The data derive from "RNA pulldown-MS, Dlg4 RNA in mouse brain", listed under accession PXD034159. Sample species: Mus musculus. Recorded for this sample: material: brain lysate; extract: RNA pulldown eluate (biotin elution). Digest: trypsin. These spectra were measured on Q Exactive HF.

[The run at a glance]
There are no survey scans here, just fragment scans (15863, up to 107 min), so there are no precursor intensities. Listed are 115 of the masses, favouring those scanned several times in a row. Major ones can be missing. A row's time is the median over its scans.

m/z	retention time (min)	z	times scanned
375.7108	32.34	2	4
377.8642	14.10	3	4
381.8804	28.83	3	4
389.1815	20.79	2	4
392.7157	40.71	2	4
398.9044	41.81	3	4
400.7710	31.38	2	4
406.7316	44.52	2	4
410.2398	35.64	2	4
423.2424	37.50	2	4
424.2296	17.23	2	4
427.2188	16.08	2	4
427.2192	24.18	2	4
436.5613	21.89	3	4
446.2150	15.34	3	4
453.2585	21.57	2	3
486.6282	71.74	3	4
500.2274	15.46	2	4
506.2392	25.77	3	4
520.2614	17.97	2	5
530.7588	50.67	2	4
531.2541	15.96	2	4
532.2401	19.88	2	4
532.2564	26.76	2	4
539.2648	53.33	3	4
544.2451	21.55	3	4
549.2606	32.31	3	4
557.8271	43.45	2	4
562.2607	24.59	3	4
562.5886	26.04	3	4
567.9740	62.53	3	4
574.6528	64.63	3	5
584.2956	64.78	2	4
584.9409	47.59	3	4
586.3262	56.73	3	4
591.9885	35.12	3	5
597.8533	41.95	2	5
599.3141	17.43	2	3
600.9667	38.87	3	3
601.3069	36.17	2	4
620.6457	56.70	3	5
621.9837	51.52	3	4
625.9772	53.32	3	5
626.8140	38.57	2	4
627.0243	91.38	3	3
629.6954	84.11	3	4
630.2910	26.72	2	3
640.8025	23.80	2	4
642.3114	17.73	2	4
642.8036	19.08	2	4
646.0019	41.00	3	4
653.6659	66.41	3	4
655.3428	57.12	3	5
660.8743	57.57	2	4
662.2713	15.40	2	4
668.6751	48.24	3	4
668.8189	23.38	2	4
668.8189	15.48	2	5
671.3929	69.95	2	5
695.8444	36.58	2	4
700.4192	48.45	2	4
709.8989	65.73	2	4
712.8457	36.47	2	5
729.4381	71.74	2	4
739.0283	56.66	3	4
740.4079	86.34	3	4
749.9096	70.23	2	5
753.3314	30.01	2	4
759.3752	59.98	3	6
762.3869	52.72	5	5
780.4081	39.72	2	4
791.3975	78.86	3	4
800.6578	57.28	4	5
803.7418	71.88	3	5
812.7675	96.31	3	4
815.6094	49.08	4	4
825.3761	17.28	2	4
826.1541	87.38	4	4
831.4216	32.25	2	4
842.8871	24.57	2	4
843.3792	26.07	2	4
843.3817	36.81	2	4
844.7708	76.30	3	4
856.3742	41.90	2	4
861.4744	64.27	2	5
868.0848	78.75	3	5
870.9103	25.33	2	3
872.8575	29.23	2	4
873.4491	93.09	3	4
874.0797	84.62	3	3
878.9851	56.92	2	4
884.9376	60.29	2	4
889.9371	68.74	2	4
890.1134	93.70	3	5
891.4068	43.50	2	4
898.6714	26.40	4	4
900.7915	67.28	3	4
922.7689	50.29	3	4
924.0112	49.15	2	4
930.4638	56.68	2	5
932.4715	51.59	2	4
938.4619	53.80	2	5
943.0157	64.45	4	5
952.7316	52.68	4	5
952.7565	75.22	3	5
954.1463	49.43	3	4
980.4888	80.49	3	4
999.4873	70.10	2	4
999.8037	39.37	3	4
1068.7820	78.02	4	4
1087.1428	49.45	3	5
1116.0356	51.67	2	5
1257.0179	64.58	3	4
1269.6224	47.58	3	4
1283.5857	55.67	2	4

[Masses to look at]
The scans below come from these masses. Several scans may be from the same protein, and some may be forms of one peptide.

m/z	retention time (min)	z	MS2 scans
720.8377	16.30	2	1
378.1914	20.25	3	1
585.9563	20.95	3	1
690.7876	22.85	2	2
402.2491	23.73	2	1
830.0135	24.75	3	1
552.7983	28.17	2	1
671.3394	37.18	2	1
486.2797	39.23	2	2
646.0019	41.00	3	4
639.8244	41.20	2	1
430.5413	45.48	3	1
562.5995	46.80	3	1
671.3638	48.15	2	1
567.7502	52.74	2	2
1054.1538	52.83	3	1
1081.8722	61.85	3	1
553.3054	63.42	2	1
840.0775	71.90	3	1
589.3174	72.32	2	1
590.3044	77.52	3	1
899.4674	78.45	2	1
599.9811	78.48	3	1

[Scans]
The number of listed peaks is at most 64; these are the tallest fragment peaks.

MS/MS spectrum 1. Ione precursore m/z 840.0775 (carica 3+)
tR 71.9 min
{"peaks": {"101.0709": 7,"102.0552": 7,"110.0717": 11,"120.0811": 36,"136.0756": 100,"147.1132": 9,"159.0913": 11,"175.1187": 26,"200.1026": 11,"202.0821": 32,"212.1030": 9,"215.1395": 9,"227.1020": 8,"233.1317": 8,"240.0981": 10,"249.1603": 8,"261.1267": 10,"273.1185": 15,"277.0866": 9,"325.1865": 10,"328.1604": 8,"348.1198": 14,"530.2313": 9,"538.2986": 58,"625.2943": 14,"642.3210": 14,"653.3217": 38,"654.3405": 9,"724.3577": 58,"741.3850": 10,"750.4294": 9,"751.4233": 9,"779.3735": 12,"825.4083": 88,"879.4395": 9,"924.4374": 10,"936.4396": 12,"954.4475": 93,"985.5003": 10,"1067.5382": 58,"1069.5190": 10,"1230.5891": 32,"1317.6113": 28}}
Leading candidate: SNAQQIVAEM[Oxidation]LSYLETADYSIR
Match confidence: confident
Not ruled out: none found
What each peak is: 175.1187 y1, 538.2986 y4, 653.3217 y5, 724.3577 y6, 825.4083 y7, 954.4475 y8, 1067.5382 y9, 1230.5891 y10, 1317.6113 y11, 202.0821 b2, 273.1185 b3, 642.3210 b6, 741.3850 b7, 936.4396 y8-H2O, 625.2943 b6-NH3, 924.4374 b9-NH3, 200.1026 int. AQ, 233.1317 int. M[Oxidation]L-CO, 261.1267 int. M[Oxidation]L, 277.0866 int. EM[Oxidation], 328.1604 int. AQQ, 348.1198 int. AEM[Oxidation], 101.0709 immonium Q, 102.0552 immonium E, 136.0756 immonium Y

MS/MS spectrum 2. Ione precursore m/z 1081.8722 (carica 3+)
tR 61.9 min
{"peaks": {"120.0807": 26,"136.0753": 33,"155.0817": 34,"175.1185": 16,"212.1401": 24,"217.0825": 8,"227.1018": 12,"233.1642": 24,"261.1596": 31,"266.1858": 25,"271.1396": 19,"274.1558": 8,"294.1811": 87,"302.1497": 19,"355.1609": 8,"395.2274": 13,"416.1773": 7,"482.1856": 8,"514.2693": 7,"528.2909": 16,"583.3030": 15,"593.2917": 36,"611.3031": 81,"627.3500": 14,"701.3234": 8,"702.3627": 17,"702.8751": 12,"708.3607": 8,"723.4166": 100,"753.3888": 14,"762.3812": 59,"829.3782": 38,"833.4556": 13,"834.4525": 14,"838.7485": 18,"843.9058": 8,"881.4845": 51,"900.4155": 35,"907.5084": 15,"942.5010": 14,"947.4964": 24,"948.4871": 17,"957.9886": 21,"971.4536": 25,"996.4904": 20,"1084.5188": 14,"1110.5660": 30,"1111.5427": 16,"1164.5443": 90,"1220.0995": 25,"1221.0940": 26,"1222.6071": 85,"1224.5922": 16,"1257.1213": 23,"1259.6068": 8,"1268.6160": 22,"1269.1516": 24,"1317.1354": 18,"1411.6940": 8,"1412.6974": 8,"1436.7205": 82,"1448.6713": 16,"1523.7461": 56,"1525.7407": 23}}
Leading candidate: SETPPVPPPPPYLANYPGFPEN[Deamidated]GTPGPPISR
Match confidence: fairly confident
Not ruled out: none found
What each peak is: 175.1185 y1, 723.4166 y7, 881.4845 y9, 1222.6071 y12, 1523.7461 y15, 762.3812 y15^2, 843.9058 y16^2, 1220.0995 y23^2, 1268.6160 y24^2, 1317.1354 y25^2, 217.0825 b2, 611.3031 b6, 708.3607 b7, 1259.6068 b12, 593.2917 b6-H2O, 294.1811 int. PPV, 302.1497 int. PGF, 395.2274 int. TPPV, 120.0807 immonium F, 136.0753 immonium Y

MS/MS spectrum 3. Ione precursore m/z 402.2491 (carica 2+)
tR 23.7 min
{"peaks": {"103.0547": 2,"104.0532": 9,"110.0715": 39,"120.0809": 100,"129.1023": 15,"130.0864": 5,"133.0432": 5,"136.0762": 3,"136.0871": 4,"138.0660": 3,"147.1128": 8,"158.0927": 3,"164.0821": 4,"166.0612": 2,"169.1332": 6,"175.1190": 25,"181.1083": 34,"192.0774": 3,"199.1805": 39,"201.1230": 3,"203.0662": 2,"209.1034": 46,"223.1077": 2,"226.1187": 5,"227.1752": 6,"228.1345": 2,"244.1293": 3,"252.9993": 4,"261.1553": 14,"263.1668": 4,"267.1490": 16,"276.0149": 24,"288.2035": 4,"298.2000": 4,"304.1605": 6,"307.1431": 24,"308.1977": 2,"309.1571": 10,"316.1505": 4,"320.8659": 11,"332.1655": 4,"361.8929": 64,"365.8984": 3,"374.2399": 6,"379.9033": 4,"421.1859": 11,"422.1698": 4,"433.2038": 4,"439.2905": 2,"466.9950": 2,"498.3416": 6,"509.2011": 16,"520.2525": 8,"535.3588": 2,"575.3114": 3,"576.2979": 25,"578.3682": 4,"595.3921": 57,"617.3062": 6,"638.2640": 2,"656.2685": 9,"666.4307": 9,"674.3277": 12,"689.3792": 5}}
Leading candidate: HAPPLLR
Match confidence: confident
Not ruled out: none found
What each peak is: 175.1190 y1, 288.2035 y2, 498.3416 y4, 595.3921 y5, 298.2000 y5^2, 666.4307 y6, 209.1034 b2, 158.0927 y1-NH3, 578.3682 y5-NH3, 181.1083 a2, 308.1977 int. PPL, 110.0715 immonium H

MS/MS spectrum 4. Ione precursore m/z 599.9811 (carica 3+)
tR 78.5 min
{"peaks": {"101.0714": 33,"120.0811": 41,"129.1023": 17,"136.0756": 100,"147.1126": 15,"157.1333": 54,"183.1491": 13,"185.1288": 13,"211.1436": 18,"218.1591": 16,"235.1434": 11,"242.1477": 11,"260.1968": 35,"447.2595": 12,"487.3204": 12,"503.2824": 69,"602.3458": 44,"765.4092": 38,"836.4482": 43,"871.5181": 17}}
Leading candidate: ALSDIDSFIAYVGADLK
Match confidence: fairly confident
Not ruled out: none found
What each peak is: 147.1126 y1, 260.1968 y2, 503.2824 y5, 602.3458 y6, 765.4092 y7, 836.4482 y8, 185.1288 b2, 129.1023 y1-H2O, 157.1333 a2, 447.2595 int. IAYV, 120.0811 immonium F, 136.0756 immonium Y

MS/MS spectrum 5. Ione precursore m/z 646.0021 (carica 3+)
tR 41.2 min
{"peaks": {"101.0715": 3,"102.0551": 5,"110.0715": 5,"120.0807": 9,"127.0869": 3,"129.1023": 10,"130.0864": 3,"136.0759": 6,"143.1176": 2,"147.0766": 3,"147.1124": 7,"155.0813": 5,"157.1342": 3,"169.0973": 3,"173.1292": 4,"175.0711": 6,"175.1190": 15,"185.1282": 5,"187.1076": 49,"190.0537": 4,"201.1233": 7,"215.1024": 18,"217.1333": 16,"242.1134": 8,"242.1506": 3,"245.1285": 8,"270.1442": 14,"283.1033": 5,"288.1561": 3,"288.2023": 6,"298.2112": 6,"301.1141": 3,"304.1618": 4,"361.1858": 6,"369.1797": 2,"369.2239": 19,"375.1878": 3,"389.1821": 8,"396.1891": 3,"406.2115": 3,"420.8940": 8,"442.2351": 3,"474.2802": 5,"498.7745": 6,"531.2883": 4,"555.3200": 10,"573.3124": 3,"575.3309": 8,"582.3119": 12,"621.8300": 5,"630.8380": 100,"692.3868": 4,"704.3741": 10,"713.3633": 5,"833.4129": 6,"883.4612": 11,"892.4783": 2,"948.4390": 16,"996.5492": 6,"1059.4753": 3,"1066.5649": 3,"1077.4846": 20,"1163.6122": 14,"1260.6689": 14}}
Leading candidate: SSISGPFPPSSSLHSVPPR
Match confidence: confident
Not ruled out: none found
What each peak is: 175.1190 y1, 369.2239 y3, 555.3200 y5, 692.3868 y6, 1066.5649 y10, 1163.6122 y11, 582.3119 y11^2, 1260.6689 y12, 630.8380 y12^2, 704.3741 y13^2, 175.0711 b2, 288.1561 b3, 375.1878 b4, 573.3124 y11-H2O^2, 621.8300 y12-H2O^2, 270.1442 b3-H2O, 147.0766 a2, 127.0869 int. GP-CO, 155.0813 int. GP, 169.0973 int. SV-H2O, 173.1292 int. SI-CO, 187.1076 int. SV, 201.1233 int. SI, 217.1333 int. PF-CO, 242.1134 int. SGP, 245.1285 int. PF, 369.1797 int. PPSS, 389.1821 int. SGPF, 110.0715 immonium H, 120.0807 immonium F
Likely interfering peptide: DVEDEETWIR, 2+, precursor 646.29. Ions: 215.1024 b2, 288.2023 y2, 474.2802 y3, 575.3309 y4, 833.4129 y6, 948.4390 y7, 1077.4846 y8

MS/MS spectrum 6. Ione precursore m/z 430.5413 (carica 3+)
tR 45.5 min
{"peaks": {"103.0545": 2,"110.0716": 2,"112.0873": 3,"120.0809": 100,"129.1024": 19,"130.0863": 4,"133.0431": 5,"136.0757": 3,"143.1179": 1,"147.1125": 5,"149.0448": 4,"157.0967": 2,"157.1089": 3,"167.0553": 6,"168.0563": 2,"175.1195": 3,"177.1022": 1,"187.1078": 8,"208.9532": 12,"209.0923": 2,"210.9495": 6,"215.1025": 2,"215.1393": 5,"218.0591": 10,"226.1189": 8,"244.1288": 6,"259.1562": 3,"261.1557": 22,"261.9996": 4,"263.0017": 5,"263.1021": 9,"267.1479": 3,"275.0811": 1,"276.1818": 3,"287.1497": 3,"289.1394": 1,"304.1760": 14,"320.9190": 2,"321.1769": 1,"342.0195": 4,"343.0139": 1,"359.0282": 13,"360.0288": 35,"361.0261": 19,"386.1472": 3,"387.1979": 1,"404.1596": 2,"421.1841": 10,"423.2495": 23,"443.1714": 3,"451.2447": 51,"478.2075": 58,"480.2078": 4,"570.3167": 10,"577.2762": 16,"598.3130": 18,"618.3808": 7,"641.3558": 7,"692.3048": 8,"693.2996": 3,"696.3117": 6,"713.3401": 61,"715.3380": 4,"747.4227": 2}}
Leading candidate: RFFFDVGC[Carbamidomethyl]NK
Match confidence: confident
Not ruled out: none found
What each peak is: 147.1125 y1, 261.1557 y2, 421.1841 y3, 478.2075 y4, 577.2762 y5, 289.1394 y5^2, 692.3048 y6, 304.1760 b2, 451.2447 b3, 598.3130 b4, 713.3401 b5, 129.1024 y1-H2O, 130.0863 y1-NH3, 244.1288 y2-NH3, 404.1596 y3-NH3, 287.1497 b2-NH3, 696.3117 b5-NH3, 276.1818 a2, 423.2495 a3, 570.3167 a4, 157.0967 int. VG, 187.1078 int. DV-CO, 215.1025 int. DV, 218.0591 int. GC[Carbamidomethyl], 263.1021 int. FD, 275.0811 int. C[Carbamidomethyl]N, 112.0873 immonium R-NH3, 120.0809 immonium F, 133.0431 immonium C(cam)

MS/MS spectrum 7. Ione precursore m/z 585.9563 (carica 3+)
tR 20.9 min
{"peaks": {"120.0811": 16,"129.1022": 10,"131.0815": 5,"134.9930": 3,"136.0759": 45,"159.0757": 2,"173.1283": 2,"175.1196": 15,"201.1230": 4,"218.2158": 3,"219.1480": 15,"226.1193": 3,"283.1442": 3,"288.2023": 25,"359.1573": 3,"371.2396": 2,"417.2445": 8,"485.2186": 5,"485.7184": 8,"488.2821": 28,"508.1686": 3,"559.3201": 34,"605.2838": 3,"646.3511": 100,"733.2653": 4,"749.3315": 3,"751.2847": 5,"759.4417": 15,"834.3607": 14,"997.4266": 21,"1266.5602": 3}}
Leading candidate: no confident match

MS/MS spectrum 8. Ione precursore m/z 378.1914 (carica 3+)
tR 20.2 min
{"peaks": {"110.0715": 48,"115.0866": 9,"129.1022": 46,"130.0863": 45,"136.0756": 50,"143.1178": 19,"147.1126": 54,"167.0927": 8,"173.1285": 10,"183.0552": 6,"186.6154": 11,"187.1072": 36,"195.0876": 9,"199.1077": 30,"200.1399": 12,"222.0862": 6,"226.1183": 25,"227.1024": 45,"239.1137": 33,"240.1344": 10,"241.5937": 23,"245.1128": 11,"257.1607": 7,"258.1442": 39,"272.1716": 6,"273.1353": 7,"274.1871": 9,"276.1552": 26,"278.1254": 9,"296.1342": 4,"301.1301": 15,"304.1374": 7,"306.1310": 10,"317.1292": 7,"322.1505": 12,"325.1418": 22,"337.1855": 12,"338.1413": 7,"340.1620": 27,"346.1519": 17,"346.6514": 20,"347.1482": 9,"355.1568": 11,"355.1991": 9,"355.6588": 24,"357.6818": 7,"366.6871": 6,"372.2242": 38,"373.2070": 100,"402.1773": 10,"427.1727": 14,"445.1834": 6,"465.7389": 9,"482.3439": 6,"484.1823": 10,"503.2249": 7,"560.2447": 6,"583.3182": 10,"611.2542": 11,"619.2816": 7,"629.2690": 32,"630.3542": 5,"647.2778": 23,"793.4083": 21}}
Leading candidate: KDGDSRTPEK
Match confidence: fairly confident
Not ruled out: none found
What each peak is: 147.1126 y1, 276.1552 y2, 373.2070 y3, 187.1072 y3^2, 630.3542 y5, 129.1022 y1-H2O, 130.0863 y1-NH3, 258.1442 y2-H2O, 355.1991 y3-H2O, 226.1183 b2-H2O, 227.1024 b2-NH3

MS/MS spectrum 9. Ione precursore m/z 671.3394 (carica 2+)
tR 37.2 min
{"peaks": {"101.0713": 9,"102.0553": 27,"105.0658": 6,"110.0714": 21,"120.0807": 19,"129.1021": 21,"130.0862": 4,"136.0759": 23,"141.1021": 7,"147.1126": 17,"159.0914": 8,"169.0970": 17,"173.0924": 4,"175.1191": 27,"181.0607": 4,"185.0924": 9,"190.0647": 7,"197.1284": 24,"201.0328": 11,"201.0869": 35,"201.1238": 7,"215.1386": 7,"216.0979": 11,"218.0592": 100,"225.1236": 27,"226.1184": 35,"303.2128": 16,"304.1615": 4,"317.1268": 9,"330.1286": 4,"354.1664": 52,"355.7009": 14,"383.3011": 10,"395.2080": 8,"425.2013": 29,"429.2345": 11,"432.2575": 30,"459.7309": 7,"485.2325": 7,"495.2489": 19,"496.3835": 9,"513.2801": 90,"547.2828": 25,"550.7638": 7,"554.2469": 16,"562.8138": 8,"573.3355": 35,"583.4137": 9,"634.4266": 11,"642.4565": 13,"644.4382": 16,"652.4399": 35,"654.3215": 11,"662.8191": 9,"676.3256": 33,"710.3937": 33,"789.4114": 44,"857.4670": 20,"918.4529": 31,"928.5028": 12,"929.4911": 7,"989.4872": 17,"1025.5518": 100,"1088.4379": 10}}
Leading candidate: GC[Carbamidomethyl]VPAFHGIVER
Match confidence: confident
Not ruled out: none found
What each peak is: 175.1191 y1, 304.1615 y2, 573.3355 y5, 710.3937 y6, 355.7009 y6^2, 857.4670 y7, 429.2345 y7^2, 928.5028 y8, 1025.5518 y9, 513.2801 y9^2, 562.8138 y10^2, 218.0592 b2, 317.1268 b3, 190.0647 a2, 102.0553 immonium E, 110.0714 immonium H, 120.0807 immonium F

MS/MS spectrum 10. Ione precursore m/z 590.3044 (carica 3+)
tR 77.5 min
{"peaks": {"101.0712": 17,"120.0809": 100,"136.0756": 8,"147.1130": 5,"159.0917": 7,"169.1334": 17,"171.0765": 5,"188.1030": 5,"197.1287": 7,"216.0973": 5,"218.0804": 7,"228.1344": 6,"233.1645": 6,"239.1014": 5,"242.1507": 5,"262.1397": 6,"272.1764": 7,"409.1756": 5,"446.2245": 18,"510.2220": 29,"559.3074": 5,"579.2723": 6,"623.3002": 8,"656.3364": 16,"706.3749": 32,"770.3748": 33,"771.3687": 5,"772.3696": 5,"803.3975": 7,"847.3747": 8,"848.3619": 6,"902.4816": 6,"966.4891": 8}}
Leading candidate: WLLNEFPVFITM[Oxidation]DK
Match confidence: confident
Not ruled out: none found
What each peak is: 147.1130 y1, 262.1397 y2, 409.1756 y3, 510.2220 y4, 623.3002 y5, 770.3748 y6, 966.4891 y8, 656.3364 b5, 803.3975 b6, 446.2245 y4-CH4SO, 559.3074 y5-CH4SO, 706.3749 y6-CH4SO, 272.1764 a2, 169.1334 int. PV-CO, 197.1287 int. PV, 228.1344 int. LN, 120.0809 immonium F, 159.0917 immonium W

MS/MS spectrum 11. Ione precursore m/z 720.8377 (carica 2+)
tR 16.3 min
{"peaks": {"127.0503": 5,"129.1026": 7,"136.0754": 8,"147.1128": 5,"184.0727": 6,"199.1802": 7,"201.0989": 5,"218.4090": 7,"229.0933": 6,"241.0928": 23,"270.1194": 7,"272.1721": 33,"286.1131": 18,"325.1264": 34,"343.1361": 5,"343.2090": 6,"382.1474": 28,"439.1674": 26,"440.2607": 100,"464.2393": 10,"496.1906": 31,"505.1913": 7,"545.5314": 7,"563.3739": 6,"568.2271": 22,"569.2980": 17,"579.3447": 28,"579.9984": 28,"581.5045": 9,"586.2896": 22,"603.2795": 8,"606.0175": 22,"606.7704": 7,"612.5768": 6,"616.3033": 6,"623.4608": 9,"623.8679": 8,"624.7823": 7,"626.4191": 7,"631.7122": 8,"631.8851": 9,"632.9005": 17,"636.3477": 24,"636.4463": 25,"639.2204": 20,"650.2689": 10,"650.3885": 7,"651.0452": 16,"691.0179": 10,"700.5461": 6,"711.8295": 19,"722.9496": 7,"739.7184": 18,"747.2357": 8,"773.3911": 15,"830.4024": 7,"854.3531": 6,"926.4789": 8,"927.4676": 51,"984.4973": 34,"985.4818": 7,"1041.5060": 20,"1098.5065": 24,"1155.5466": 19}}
Leading candidate: GGGGGGGGGPGGFQ[Deamidated]PAPR
Match confidence: confident
Not ruled out: none found
What each peak is: 272.1721 y2, 343.2090 y3, 440.2607 y4, 569.2980 y5, 773.3911 y7, 830.4024 y8, 927.4676 y9, 464.2393 y9^2, 984.4973 y10, 1041.5060 y11, 1155.5466 y13, 229.0933 b4, 286.1131 b5, 343.1361 b6, 325.1264 b6-H2O, 382.1474 b7-H2O, 439.1674 b8-H2O, 496.1906 b9-H2O, 650.2689 b11-H2O, 854.3531 b13-H2O, 201.0989 a4, 711.8295 parent-H2O^2

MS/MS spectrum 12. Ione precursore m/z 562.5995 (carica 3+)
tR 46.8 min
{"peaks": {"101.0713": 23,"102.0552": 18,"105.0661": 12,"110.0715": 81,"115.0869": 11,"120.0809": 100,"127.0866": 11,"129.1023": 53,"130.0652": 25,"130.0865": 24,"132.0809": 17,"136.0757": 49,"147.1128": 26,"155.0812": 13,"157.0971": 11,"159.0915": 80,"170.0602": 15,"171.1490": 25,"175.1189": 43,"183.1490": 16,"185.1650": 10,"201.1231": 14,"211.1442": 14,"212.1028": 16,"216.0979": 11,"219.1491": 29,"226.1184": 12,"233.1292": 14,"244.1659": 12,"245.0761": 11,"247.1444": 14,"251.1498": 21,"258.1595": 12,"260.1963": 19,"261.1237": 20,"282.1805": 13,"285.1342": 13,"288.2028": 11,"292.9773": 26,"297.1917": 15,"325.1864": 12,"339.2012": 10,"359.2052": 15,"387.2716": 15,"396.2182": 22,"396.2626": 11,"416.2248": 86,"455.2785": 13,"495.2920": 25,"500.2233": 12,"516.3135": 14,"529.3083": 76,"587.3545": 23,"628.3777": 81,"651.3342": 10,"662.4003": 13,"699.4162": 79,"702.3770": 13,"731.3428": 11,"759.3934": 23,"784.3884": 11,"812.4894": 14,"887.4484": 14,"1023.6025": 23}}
Leading candidate: VFEEFM[Oxidation]QGDAEVLR
Match confidence: confident
Not ruled out: none found
What each peak is: 175.1189 y1, 288.2028 y2, 387.2716 y3, 516.3135 y4, 587.3545 y5, 702.3770 y6, 759.3934 y7, 887.4484 y8, 247.1444 b2, 219.1491 a2, 101.0713 immonium Q, 102.0552 immonium E, 120.0809 immonium F

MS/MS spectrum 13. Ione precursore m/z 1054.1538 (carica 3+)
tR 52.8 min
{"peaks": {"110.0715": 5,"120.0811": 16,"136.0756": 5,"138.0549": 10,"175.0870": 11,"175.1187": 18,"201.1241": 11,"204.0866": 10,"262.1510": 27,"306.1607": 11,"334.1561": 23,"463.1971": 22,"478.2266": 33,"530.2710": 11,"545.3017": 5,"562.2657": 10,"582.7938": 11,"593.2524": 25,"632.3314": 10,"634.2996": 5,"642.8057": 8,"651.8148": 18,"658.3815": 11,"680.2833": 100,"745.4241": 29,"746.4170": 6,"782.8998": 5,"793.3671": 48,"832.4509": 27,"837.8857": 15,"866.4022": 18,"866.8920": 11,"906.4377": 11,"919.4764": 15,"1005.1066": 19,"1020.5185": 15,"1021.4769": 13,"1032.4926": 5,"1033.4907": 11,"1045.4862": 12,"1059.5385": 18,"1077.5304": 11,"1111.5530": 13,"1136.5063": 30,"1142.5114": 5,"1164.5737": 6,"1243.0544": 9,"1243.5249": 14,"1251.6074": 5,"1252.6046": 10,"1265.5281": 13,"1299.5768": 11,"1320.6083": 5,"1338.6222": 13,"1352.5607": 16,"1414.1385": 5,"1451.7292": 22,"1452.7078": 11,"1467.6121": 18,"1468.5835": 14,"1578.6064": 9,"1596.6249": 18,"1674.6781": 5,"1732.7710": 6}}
Leading candidate: RLSTSSLSSTGSSSLLEDSEDDLLSDSESR
Match confidence: confident
Not ruled out: none found
What each peak is: 175.1187 y1, 262.1510 y2, 478.2266 y4, 593.2524 y5, 680.2833 y6, 793.3671 y7, 906.4377 y8, 1021.4769 y9, 1136.5063 y10, 1265.5281 y11, 1352.5607 y12, 1467.6121 y13, 1596.6249 y14, 545.3017 b5, 632.3314 b6, 745.4241 b7, 832.4509 b8, 919.4764 b9, 1020.5185 b10, 1164.5737 b12, 582.7938 b12^2, 1251.6074 b13, 1451.7292 b15, 782.8998 b16^2, 1299.5768 y25-H2O^2, 1059.5385 b11-H2O, 530.2710 b11-H2O^2, 201.1241 int. LS

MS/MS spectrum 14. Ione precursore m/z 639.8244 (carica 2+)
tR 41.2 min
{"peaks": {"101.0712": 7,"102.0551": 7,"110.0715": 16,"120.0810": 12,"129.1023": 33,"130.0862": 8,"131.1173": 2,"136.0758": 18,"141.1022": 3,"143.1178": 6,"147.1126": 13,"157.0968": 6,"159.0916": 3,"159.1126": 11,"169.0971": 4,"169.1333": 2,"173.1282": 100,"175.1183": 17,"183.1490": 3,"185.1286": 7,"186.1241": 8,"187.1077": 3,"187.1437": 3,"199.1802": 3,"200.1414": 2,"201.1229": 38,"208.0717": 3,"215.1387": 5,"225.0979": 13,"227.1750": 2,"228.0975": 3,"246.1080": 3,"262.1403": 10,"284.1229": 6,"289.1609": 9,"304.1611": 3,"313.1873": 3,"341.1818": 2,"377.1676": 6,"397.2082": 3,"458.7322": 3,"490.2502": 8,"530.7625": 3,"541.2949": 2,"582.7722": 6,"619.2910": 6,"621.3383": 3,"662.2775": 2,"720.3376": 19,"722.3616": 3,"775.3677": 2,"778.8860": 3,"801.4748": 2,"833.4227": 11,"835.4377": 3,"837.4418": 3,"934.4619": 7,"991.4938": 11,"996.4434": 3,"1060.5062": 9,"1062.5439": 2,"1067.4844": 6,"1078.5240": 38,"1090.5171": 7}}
Leading candidate: SLSGTLTELDDK
Match confidence: confident
Not ruled out: none found
What each peak is: 147.1126 y1, 262.1403 y2, 377.1676 y3, 490.2502 y4, 619.2910 y5, 720.3376 y6, 833.4227 y7, 934.4619 y8, 991.4938 y9, 1078.5240 y10, 201.1229 b2, 129.1023 y1-H2O, 130.0862 y1-NH3, 458.7322 y8-H2O^2, 1060.5062 y10-H2O, 530.7625 y10-H2O^2, 541.2949 b6-H2O, 173.1282 a2, 187.1437 int. TL-CO, 215.1387 int. TL, 228.0975 int. SGT-H2O, 246.1080 int. SGT, 102.0551 immonium E

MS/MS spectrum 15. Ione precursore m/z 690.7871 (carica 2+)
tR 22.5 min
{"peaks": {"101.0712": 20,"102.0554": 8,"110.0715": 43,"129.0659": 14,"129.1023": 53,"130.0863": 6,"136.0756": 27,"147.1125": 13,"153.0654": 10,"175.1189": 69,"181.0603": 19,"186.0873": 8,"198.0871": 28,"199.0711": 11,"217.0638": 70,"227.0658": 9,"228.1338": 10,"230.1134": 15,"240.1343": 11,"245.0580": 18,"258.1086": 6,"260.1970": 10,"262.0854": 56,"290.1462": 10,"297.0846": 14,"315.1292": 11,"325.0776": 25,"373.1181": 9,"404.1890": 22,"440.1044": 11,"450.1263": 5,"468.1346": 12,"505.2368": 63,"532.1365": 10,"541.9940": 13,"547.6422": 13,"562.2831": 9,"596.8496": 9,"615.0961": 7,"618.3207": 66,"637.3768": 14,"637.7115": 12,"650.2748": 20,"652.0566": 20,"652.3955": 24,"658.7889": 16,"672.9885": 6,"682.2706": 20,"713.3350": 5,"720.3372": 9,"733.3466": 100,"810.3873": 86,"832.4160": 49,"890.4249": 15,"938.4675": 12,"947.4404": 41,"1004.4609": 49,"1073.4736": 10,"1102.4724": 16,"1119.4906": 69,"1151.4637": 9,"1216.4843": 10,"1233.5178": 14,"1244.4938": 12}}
Leading candidate: M[Oxidation]NN[Deamidated]GDVDLTNDR
Match confidence: confident
Not ruled out: none found
What each peak is: 175.1189 y1, 290.1462 y2, 404.1890 y3, 505.2368 y4, 618.3207 y5, 733.3466 y6, 832.4160 y7, 947.4404 y8, 1004.4609 y9, 1119.4906 y10, 262.0854 b2, 1102.4724 y10-NH3, 198.0871 b2-CH4SO, 245.0580 b2-NH3, 532.1365 b5-NH3, 658.7889 parent-CH4SO^2, 682.2706 parent-NH3^2

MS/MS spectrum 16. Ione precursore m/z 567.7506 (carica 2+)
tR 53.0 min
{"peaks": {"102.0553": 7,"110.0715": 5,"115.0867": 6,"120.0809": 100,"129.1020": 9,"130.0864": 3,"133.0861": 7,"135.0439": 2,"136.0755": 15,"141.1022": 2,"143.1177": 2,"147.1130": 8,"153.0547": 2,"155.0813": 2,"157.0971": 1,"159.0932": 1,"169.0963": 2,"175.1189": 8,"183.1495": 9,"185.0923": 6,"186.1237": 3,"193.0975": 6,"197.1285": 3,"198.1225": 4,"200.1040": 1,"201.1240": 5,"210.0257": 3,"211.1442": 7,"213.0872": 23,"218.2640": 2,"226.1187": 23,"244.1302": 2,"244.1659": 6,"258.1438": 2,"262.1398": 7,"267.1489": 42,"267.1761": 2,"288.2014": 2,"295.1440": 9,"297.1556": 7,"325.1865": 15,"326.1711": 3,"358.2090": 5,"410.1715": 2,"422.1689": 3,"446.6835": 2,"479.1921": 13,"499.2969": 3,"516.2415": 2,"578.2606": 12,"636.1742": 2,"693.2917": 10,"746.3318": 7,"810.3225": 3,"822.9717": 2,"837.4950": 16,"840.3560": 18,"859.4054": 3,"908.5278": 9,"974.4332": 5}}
Leading candidate: FFFDVGC[Carbamidomethyl]N[Deamidated]K
Match confidence: confident
Not ruled out: none found
What each peak is: 147.1130 y1, 262.1398 y2, 422.1689 y3, 479.1921 y4, 578.2606 y5, 693.2917 y6, 840.3560 y7, 295.1440 b2, 129.1020 y1-H2O, 130.0864 y1-NH3, 244.1302 y2-H2O, 267.1489 a2, 157.0971 int. VG, 410.1715 int. FFD, 120.0809 immonium F

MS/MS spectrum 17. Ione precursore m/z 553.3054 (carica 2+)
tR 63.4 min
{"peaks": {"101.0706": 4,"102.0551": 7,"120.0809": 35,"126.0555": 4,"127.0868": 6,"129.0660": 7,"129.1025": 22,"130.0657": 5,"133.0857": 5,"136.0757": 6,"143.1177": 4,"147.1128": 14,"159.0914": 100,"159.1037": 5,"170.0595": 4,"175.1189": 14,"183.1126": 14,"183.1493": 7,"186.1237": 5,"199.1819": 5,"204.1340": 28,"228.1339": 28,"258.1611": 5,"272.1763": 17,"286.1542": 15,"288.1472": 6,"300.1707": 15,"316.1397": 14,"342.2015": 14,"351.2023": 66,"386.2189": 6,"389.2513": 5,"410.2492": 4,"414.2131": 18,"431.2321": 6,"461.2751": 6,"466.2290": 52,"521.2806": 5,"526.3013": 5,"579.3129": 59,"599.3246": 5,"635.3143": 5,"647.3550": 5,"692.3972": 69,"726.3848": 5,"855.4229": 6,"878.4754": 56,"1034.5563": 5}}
Leading candidate: AGVWLIDFGK
Match confidence: confident
Not ruled out: none found
What each peak is: 147.1128 y1, 204.1340 y2, 351.2023 y3, 466.2290 y4, 579.3129 y5, 692.3972 y6, 878.4754 y7, 1034.5563 y9, 129.0660 b2, 228.1339 b3, 414.2131 b4, 129.1025 y1-H2O, 186.1237 y2-H2O, 431.2321 y7-NH3^2, 101.0706 a2, 386.2189 a4, 258.1611 int. VW-CO, 272.1763 int. WL-CO, 286.1542 int. VW, 300.1707 int. WL, 342.2015 int. LID, 120.0809 immonium F, 159.0914 immonium W

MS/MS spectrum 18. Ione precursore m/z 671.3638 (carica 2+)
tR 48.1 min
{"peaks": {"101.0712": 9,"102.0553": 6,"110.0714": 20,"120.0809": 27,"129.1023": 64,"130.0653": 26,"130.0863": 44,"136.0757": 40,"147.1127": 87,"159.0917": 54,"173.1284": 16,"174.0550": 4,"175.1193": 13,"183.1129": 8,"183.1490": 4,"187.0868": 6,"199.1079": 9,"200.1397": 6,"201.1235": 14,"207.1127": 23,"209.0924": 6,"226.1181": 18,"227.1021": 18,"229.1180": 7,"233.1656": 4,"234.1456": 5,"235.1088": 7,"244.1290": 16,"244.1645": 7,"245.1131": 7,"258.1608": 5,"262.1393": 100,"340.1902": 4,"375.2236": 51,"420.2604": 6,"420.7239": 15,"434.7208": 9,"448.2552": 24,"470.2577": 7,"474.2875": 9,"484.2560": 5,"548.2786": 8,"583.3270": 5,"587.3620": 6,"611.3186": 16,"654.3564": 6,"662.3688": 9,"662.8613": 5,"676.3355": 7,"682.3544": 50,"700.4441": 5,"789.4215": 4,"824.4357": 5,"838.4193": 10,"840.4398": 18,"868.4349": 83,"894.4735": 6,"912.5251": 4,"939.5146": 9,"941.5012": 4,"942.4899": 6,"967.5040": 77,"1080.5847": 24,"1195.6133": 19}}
Leading candidate: no reliable match

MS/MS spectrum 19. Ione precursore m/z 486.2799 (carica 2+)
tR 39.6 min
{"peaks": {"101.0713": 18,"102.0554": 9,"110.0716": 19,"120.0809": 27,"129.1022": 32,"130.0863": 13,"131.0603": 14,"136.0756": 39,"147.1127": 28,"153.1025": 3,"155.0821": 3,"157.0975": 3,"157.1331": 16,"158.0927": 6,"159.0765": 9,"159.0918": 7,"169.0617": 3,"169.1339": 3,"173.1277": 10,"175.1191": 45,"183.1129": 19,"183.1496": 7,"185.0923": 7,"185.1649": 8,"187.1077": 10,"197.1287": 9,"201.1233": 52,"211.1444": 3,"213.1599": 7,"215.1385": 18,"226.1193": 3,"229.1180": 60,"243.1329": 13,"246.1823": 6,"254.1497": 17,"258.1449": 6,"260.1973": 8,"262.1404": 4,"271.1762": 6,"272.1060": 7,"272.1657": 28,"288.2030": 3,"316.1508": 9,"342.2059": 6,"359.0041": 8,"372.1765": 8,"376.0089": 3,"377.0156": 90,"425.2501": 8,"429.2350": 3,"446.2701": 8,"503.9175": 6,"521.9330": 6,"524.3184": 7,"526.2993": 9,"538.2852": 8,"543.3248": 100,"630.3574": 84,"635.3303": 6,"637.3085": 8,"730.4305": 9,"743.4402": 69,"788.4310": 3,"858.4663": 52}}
Leading candidate: IDISPSALR
Match confidence: confident
Not ruled out: none found
What each peak is: 175.1191 y1, 288.2030 y2, 446.2701 y4, 543.3248 y5, 272.1657 y5^2, 630.3574 y6, 743.4402 y7, 858.4663 y8, 229.1180 b2, 342.2059 b3, 429.2350 b4, 158.0927 y1-NH3, 271.1762 y2-NH3, 526.2993 y5-NH3, 201.1233 a2, 157.0975 int. SP-CO, 159.0765 int. SA, 185.0923 int. SP, 316.1508 int. DIS

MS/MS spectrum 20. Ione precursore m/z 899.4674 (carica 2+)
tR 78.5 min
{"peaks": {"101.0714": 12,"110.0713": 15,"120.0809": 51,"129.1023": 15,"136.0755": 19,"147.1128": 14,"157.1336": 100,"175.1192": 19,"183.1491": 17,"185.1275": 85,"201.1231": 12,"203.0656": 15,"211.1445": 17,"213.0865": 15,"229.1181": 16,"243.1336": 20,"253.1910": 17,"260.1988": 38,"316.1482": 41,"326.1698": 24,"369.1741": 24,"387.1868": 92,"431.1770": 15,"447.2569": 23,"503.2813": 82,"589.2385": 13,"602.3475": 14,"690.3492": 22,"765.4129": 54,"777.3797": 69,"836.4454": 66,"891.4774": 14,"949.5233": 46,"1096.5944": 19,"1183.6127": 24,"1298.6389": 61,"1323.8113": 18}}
Same neutral mass as scan 4, at another charge and at about the same time. Recurring here: scan 4's b2, y1, y2, y5, y6, y7 and y8.
Leading candidate: ALSDIDSFIAYVGADLK
Match confidence: confident
Not ruled out: none found
What each peak is: 147.1128 y1, 260.1988 y2, 503.2813 y5, 602.3475 y6, 765.4129 y7, 836.4454 y8, 949.5233 y9, 1096.5944 y10, 1183.6127 y11, 1298.6389 y12, 185.1275 b2, 387.1868 b4, 129.1023 y1-H2O, 369.1741 b4-H2O, 157.1336 a2, 201.1231 int. LS, 203.0656 int. SD, 229.1181 int. DI, 316.1482 int. LSD, 431.1770 int. SDID, 447.2569 int. IAYV, 120.0809 immonium F, 136.0755 immonium Y

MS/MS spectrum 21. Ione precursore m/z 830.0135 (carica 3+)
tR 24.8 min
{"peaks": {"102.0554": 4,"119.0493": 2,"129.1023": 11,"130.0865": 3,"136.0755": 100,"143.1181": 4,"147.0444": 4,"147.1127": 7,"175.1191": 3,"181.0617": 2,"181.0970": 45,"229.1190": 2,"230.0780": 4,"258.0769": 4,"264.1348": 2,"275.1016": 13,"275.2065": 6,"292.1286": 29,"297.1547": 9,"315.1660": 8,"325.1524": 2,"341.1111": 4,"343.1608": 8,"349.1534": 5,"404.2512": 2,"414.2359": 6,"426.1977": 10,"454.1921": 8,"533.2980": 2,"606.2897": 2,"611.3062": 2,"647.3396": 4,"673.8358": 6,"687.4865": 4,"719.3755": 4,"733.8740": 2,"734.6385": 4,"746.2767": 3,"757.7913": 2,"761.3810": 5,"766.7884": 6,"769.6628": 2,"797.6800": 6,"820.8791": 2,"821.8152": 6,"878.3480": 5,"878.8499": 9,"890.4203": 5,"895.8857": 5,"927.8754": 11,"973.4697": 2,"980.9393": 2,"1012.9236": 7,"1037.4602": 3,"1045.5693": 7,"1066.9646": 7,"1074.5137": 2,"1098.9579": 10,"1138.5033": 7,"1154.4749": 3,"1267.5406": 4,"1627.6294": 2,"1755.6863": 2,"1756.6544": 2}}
Leading candidate: YQGDGIVEDDEETM[Oxidation]ENNEEKK
Match confidence: confident
Not ruled out: none found
What each peak is: 147.1127 y1, 275.2065 y2, 404.2512 y3, 533.2980 y4, 647.3396 y5, 761.3810 y6, 890.4203 y7, 1037.4602 y8, 1138.5033 y9, 1267.5406 y10, 1755.6863 y14, 878.3480 y14^2, 927.8754 y15^2, 1012.9236 y17^2, 1098.9579 y19^2, 292.1286 b2, 349.1534 b3, 129.1023 y1-H2O, 130.0865 y1-NH3, 315.1660 y5-H2O^2, 895.8857 y15-CH4SO^2, 980.9393 y17-CH4SO^2, 1066.9646 y19-CH4SO^2, 1154.4749 y20-NH3^2, 275.1016 b2-NH3, 264.1348 a2, 229.1190 int. VE, 230.0780 int. GDG, 343.1608 int. GDGI, 102.0554 immonium E, 136.0755 immonium Y, 878.8499 y14^2 iso1

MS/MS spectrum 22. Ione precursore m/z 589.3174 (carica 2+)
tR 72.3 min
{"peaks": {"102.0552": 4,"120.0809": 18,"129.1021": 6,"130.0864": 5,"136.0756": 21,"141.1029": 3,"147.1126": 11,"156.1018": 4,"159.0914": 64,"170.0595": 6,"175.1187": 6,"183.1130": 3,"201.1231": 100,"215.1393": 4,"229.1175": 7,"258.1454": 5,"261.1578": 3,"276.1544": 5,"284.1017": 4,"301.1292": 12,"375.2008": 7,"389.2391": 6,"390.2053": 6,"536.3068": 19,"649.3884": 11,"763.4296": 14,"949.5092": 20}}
Leading candidate: DIWNIFLEK
Match confidence: confident
Not ruled out: none found
What each peak is: 147.1126 y1, 276.1544 y2, 389.2391 y3, 536.3068 y4, 649.3884 y5, 763.4296 y6, 949.5092 y7, 229.1175 b2, 129.1021 y1-H2O, 130.0864 y1-NH3, 258.1454 y2-H2O, 201.1231 a2, 261.1578 int. IF, 301.1292 int. WN, 375.2008 int. NIF, 102.0552 immonium E, 120.0809 immonium F, 159.0914 immonium W

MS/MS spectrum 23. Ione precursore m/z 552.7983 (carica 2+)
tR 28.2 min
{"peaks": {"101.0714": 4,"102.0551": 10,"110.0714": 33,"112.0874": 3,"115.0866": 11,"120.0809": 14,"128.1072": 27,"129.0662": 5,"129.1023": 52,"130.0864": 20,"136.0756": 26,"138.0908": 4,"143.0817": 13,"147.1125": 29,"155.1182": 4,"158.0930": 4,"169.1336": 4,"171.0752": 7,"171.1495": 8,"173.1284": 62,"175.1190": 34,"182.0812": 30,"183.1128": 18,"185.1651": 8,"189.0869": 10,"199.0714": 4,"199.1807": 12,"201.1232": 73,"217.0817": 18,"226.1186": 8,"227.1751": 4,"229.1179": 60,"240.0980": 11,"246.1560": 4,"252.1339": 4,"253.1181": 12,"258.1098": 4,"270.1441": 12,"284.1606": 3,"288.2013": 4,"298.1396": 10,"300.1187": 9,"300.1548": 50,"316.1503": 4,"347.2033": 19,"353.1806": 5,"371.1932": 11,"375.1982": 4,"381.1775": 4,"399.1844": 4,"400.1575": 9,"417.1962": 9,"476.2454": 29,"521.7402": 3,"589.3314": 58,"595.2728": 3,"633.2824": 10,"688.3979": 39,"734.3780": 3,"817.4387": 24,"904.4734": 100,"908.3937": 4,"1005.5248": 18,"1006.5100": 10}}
Leading candidate: VTSEVLEATR
Match confidence: confident
Not ruled out: none found
What each peak is: 175.1190 y1, 347.2033 y3, 476.2454 y4, 589.3314 y5, 688.3979 y6, 817.4387 y7, 904.4734 y8, 1005.5248 y9, 201.1232 b2, 417.1962 b4, 158.0930 y1-NH3, 183.1128 b2-H2O, 270.1441 b3-H2O, 399.1844 b4-H2O, 173.1284 a2, 171.0752 int. TS-H2O, 189.0869 int. TS, 199.0714 int. SE-H2O, 217.0817 int. SE, 229.1179 int. EV, 298.1396 int. SEV-H2O, 316.1503 int. SEV, 102.0551 immonium E, 112.0874 immonium R-NH3

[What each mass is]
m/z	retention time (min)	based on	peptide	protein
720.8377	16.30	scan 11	GGGGGGGGGPGGFQ[Deamidated]PAPR	Purb
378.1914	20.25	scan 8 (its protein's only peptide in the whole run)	KDGDSRTPEK	Mlip (rests on one peptide)
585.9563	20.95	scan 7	unknown	-
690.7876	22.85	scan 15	M[Oxidation]NN[Deamidated]GDVDLTNDR	Cntn1
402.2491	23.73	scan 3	HAPPLLR	Prrc2a
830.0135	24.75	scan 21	YQGDGIVEDDEETM[Oxidation]ENNEEKK	Bclaf1
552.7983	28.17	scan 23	VTSEVLEATR	Pakap
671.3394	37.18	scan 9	GC[Carbamidomethyl]VPAFHGIVER	Itpka
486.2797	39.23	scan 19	IDISPSALR	Bclaf1
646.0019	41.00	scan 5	SSISGPFPPSSSLHSVPPR	Rab11fip5
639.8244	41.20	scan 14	SLSGTLTELDDK	Dst
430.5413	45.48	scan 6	RFFFDVGC[Carbamidomethyl]NK	Purb
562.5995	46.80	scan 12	VFEEFM[Oxidation]QGDAEVLR	Itpka
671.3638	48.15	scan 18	unknown	-
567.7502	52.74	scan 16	FFFDVGC[Carbamidomethyl]N[Deamidated]K	Purb
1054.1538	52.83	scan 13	RLSTSSLSSTGSSSLLEDSEDDLLSDSESR	Itpka
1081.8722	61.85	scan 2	SETPPVPPPPPYLANYPGFPEN[Deamidated]GTPGPPISR	Prrc2a
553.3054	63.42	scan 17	AGVWLIDFGK	Itpka
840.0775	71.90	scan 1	SNAQQIVAEM[Oxidation]LSYLETADYSIR	Ap2a2
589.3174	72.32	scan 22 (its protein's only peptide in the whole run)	DIWNIFLEK	Arhgef11 (rests on one peptide)
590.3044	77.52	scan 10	WLLNEFPVFITM[Oxidation]DK	Cntn1
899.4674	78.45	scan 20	ALSDIDSFIAYVGADLK	Xpo5
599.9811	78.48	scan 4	ALSDIDSFIAYVGADLK	Xpo5

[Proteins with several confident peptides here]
- Scans 2 and 3: 2 peptides of Protein PRRC2A (Prrc2a, Q7TSC1). These scans cover residues 772-778 and 823-853 of its 2158 residues.
- Scans 6, 11 and 16: 3 peptides of Transcriptional regulator protein Pur-beta (Purb, O35295). These scans cover residues 11-28 and 243-252 of its 324 residues.
- Scans 9, 12, 13 and 17: 4 peptides of Inositol-trisphosphate 3-kinase A (Itpka, Q8R071). These scans cover residues 117-146, 227-238, 356-369 and 408-417 of its 459 residues.
- Scans 10 and 15: 2 peptides of Contactin-1 (Cntn1, P12960). These scans cover residues 79-90 and 172-185 of its 1020 residues.
- Scans 19 and 21: 2 peptides of Bcl-2-associated transcription factor 1 (Bclaf1, Q8K019). These scans cover residues 653-661 and 891-911 of its 919 residues.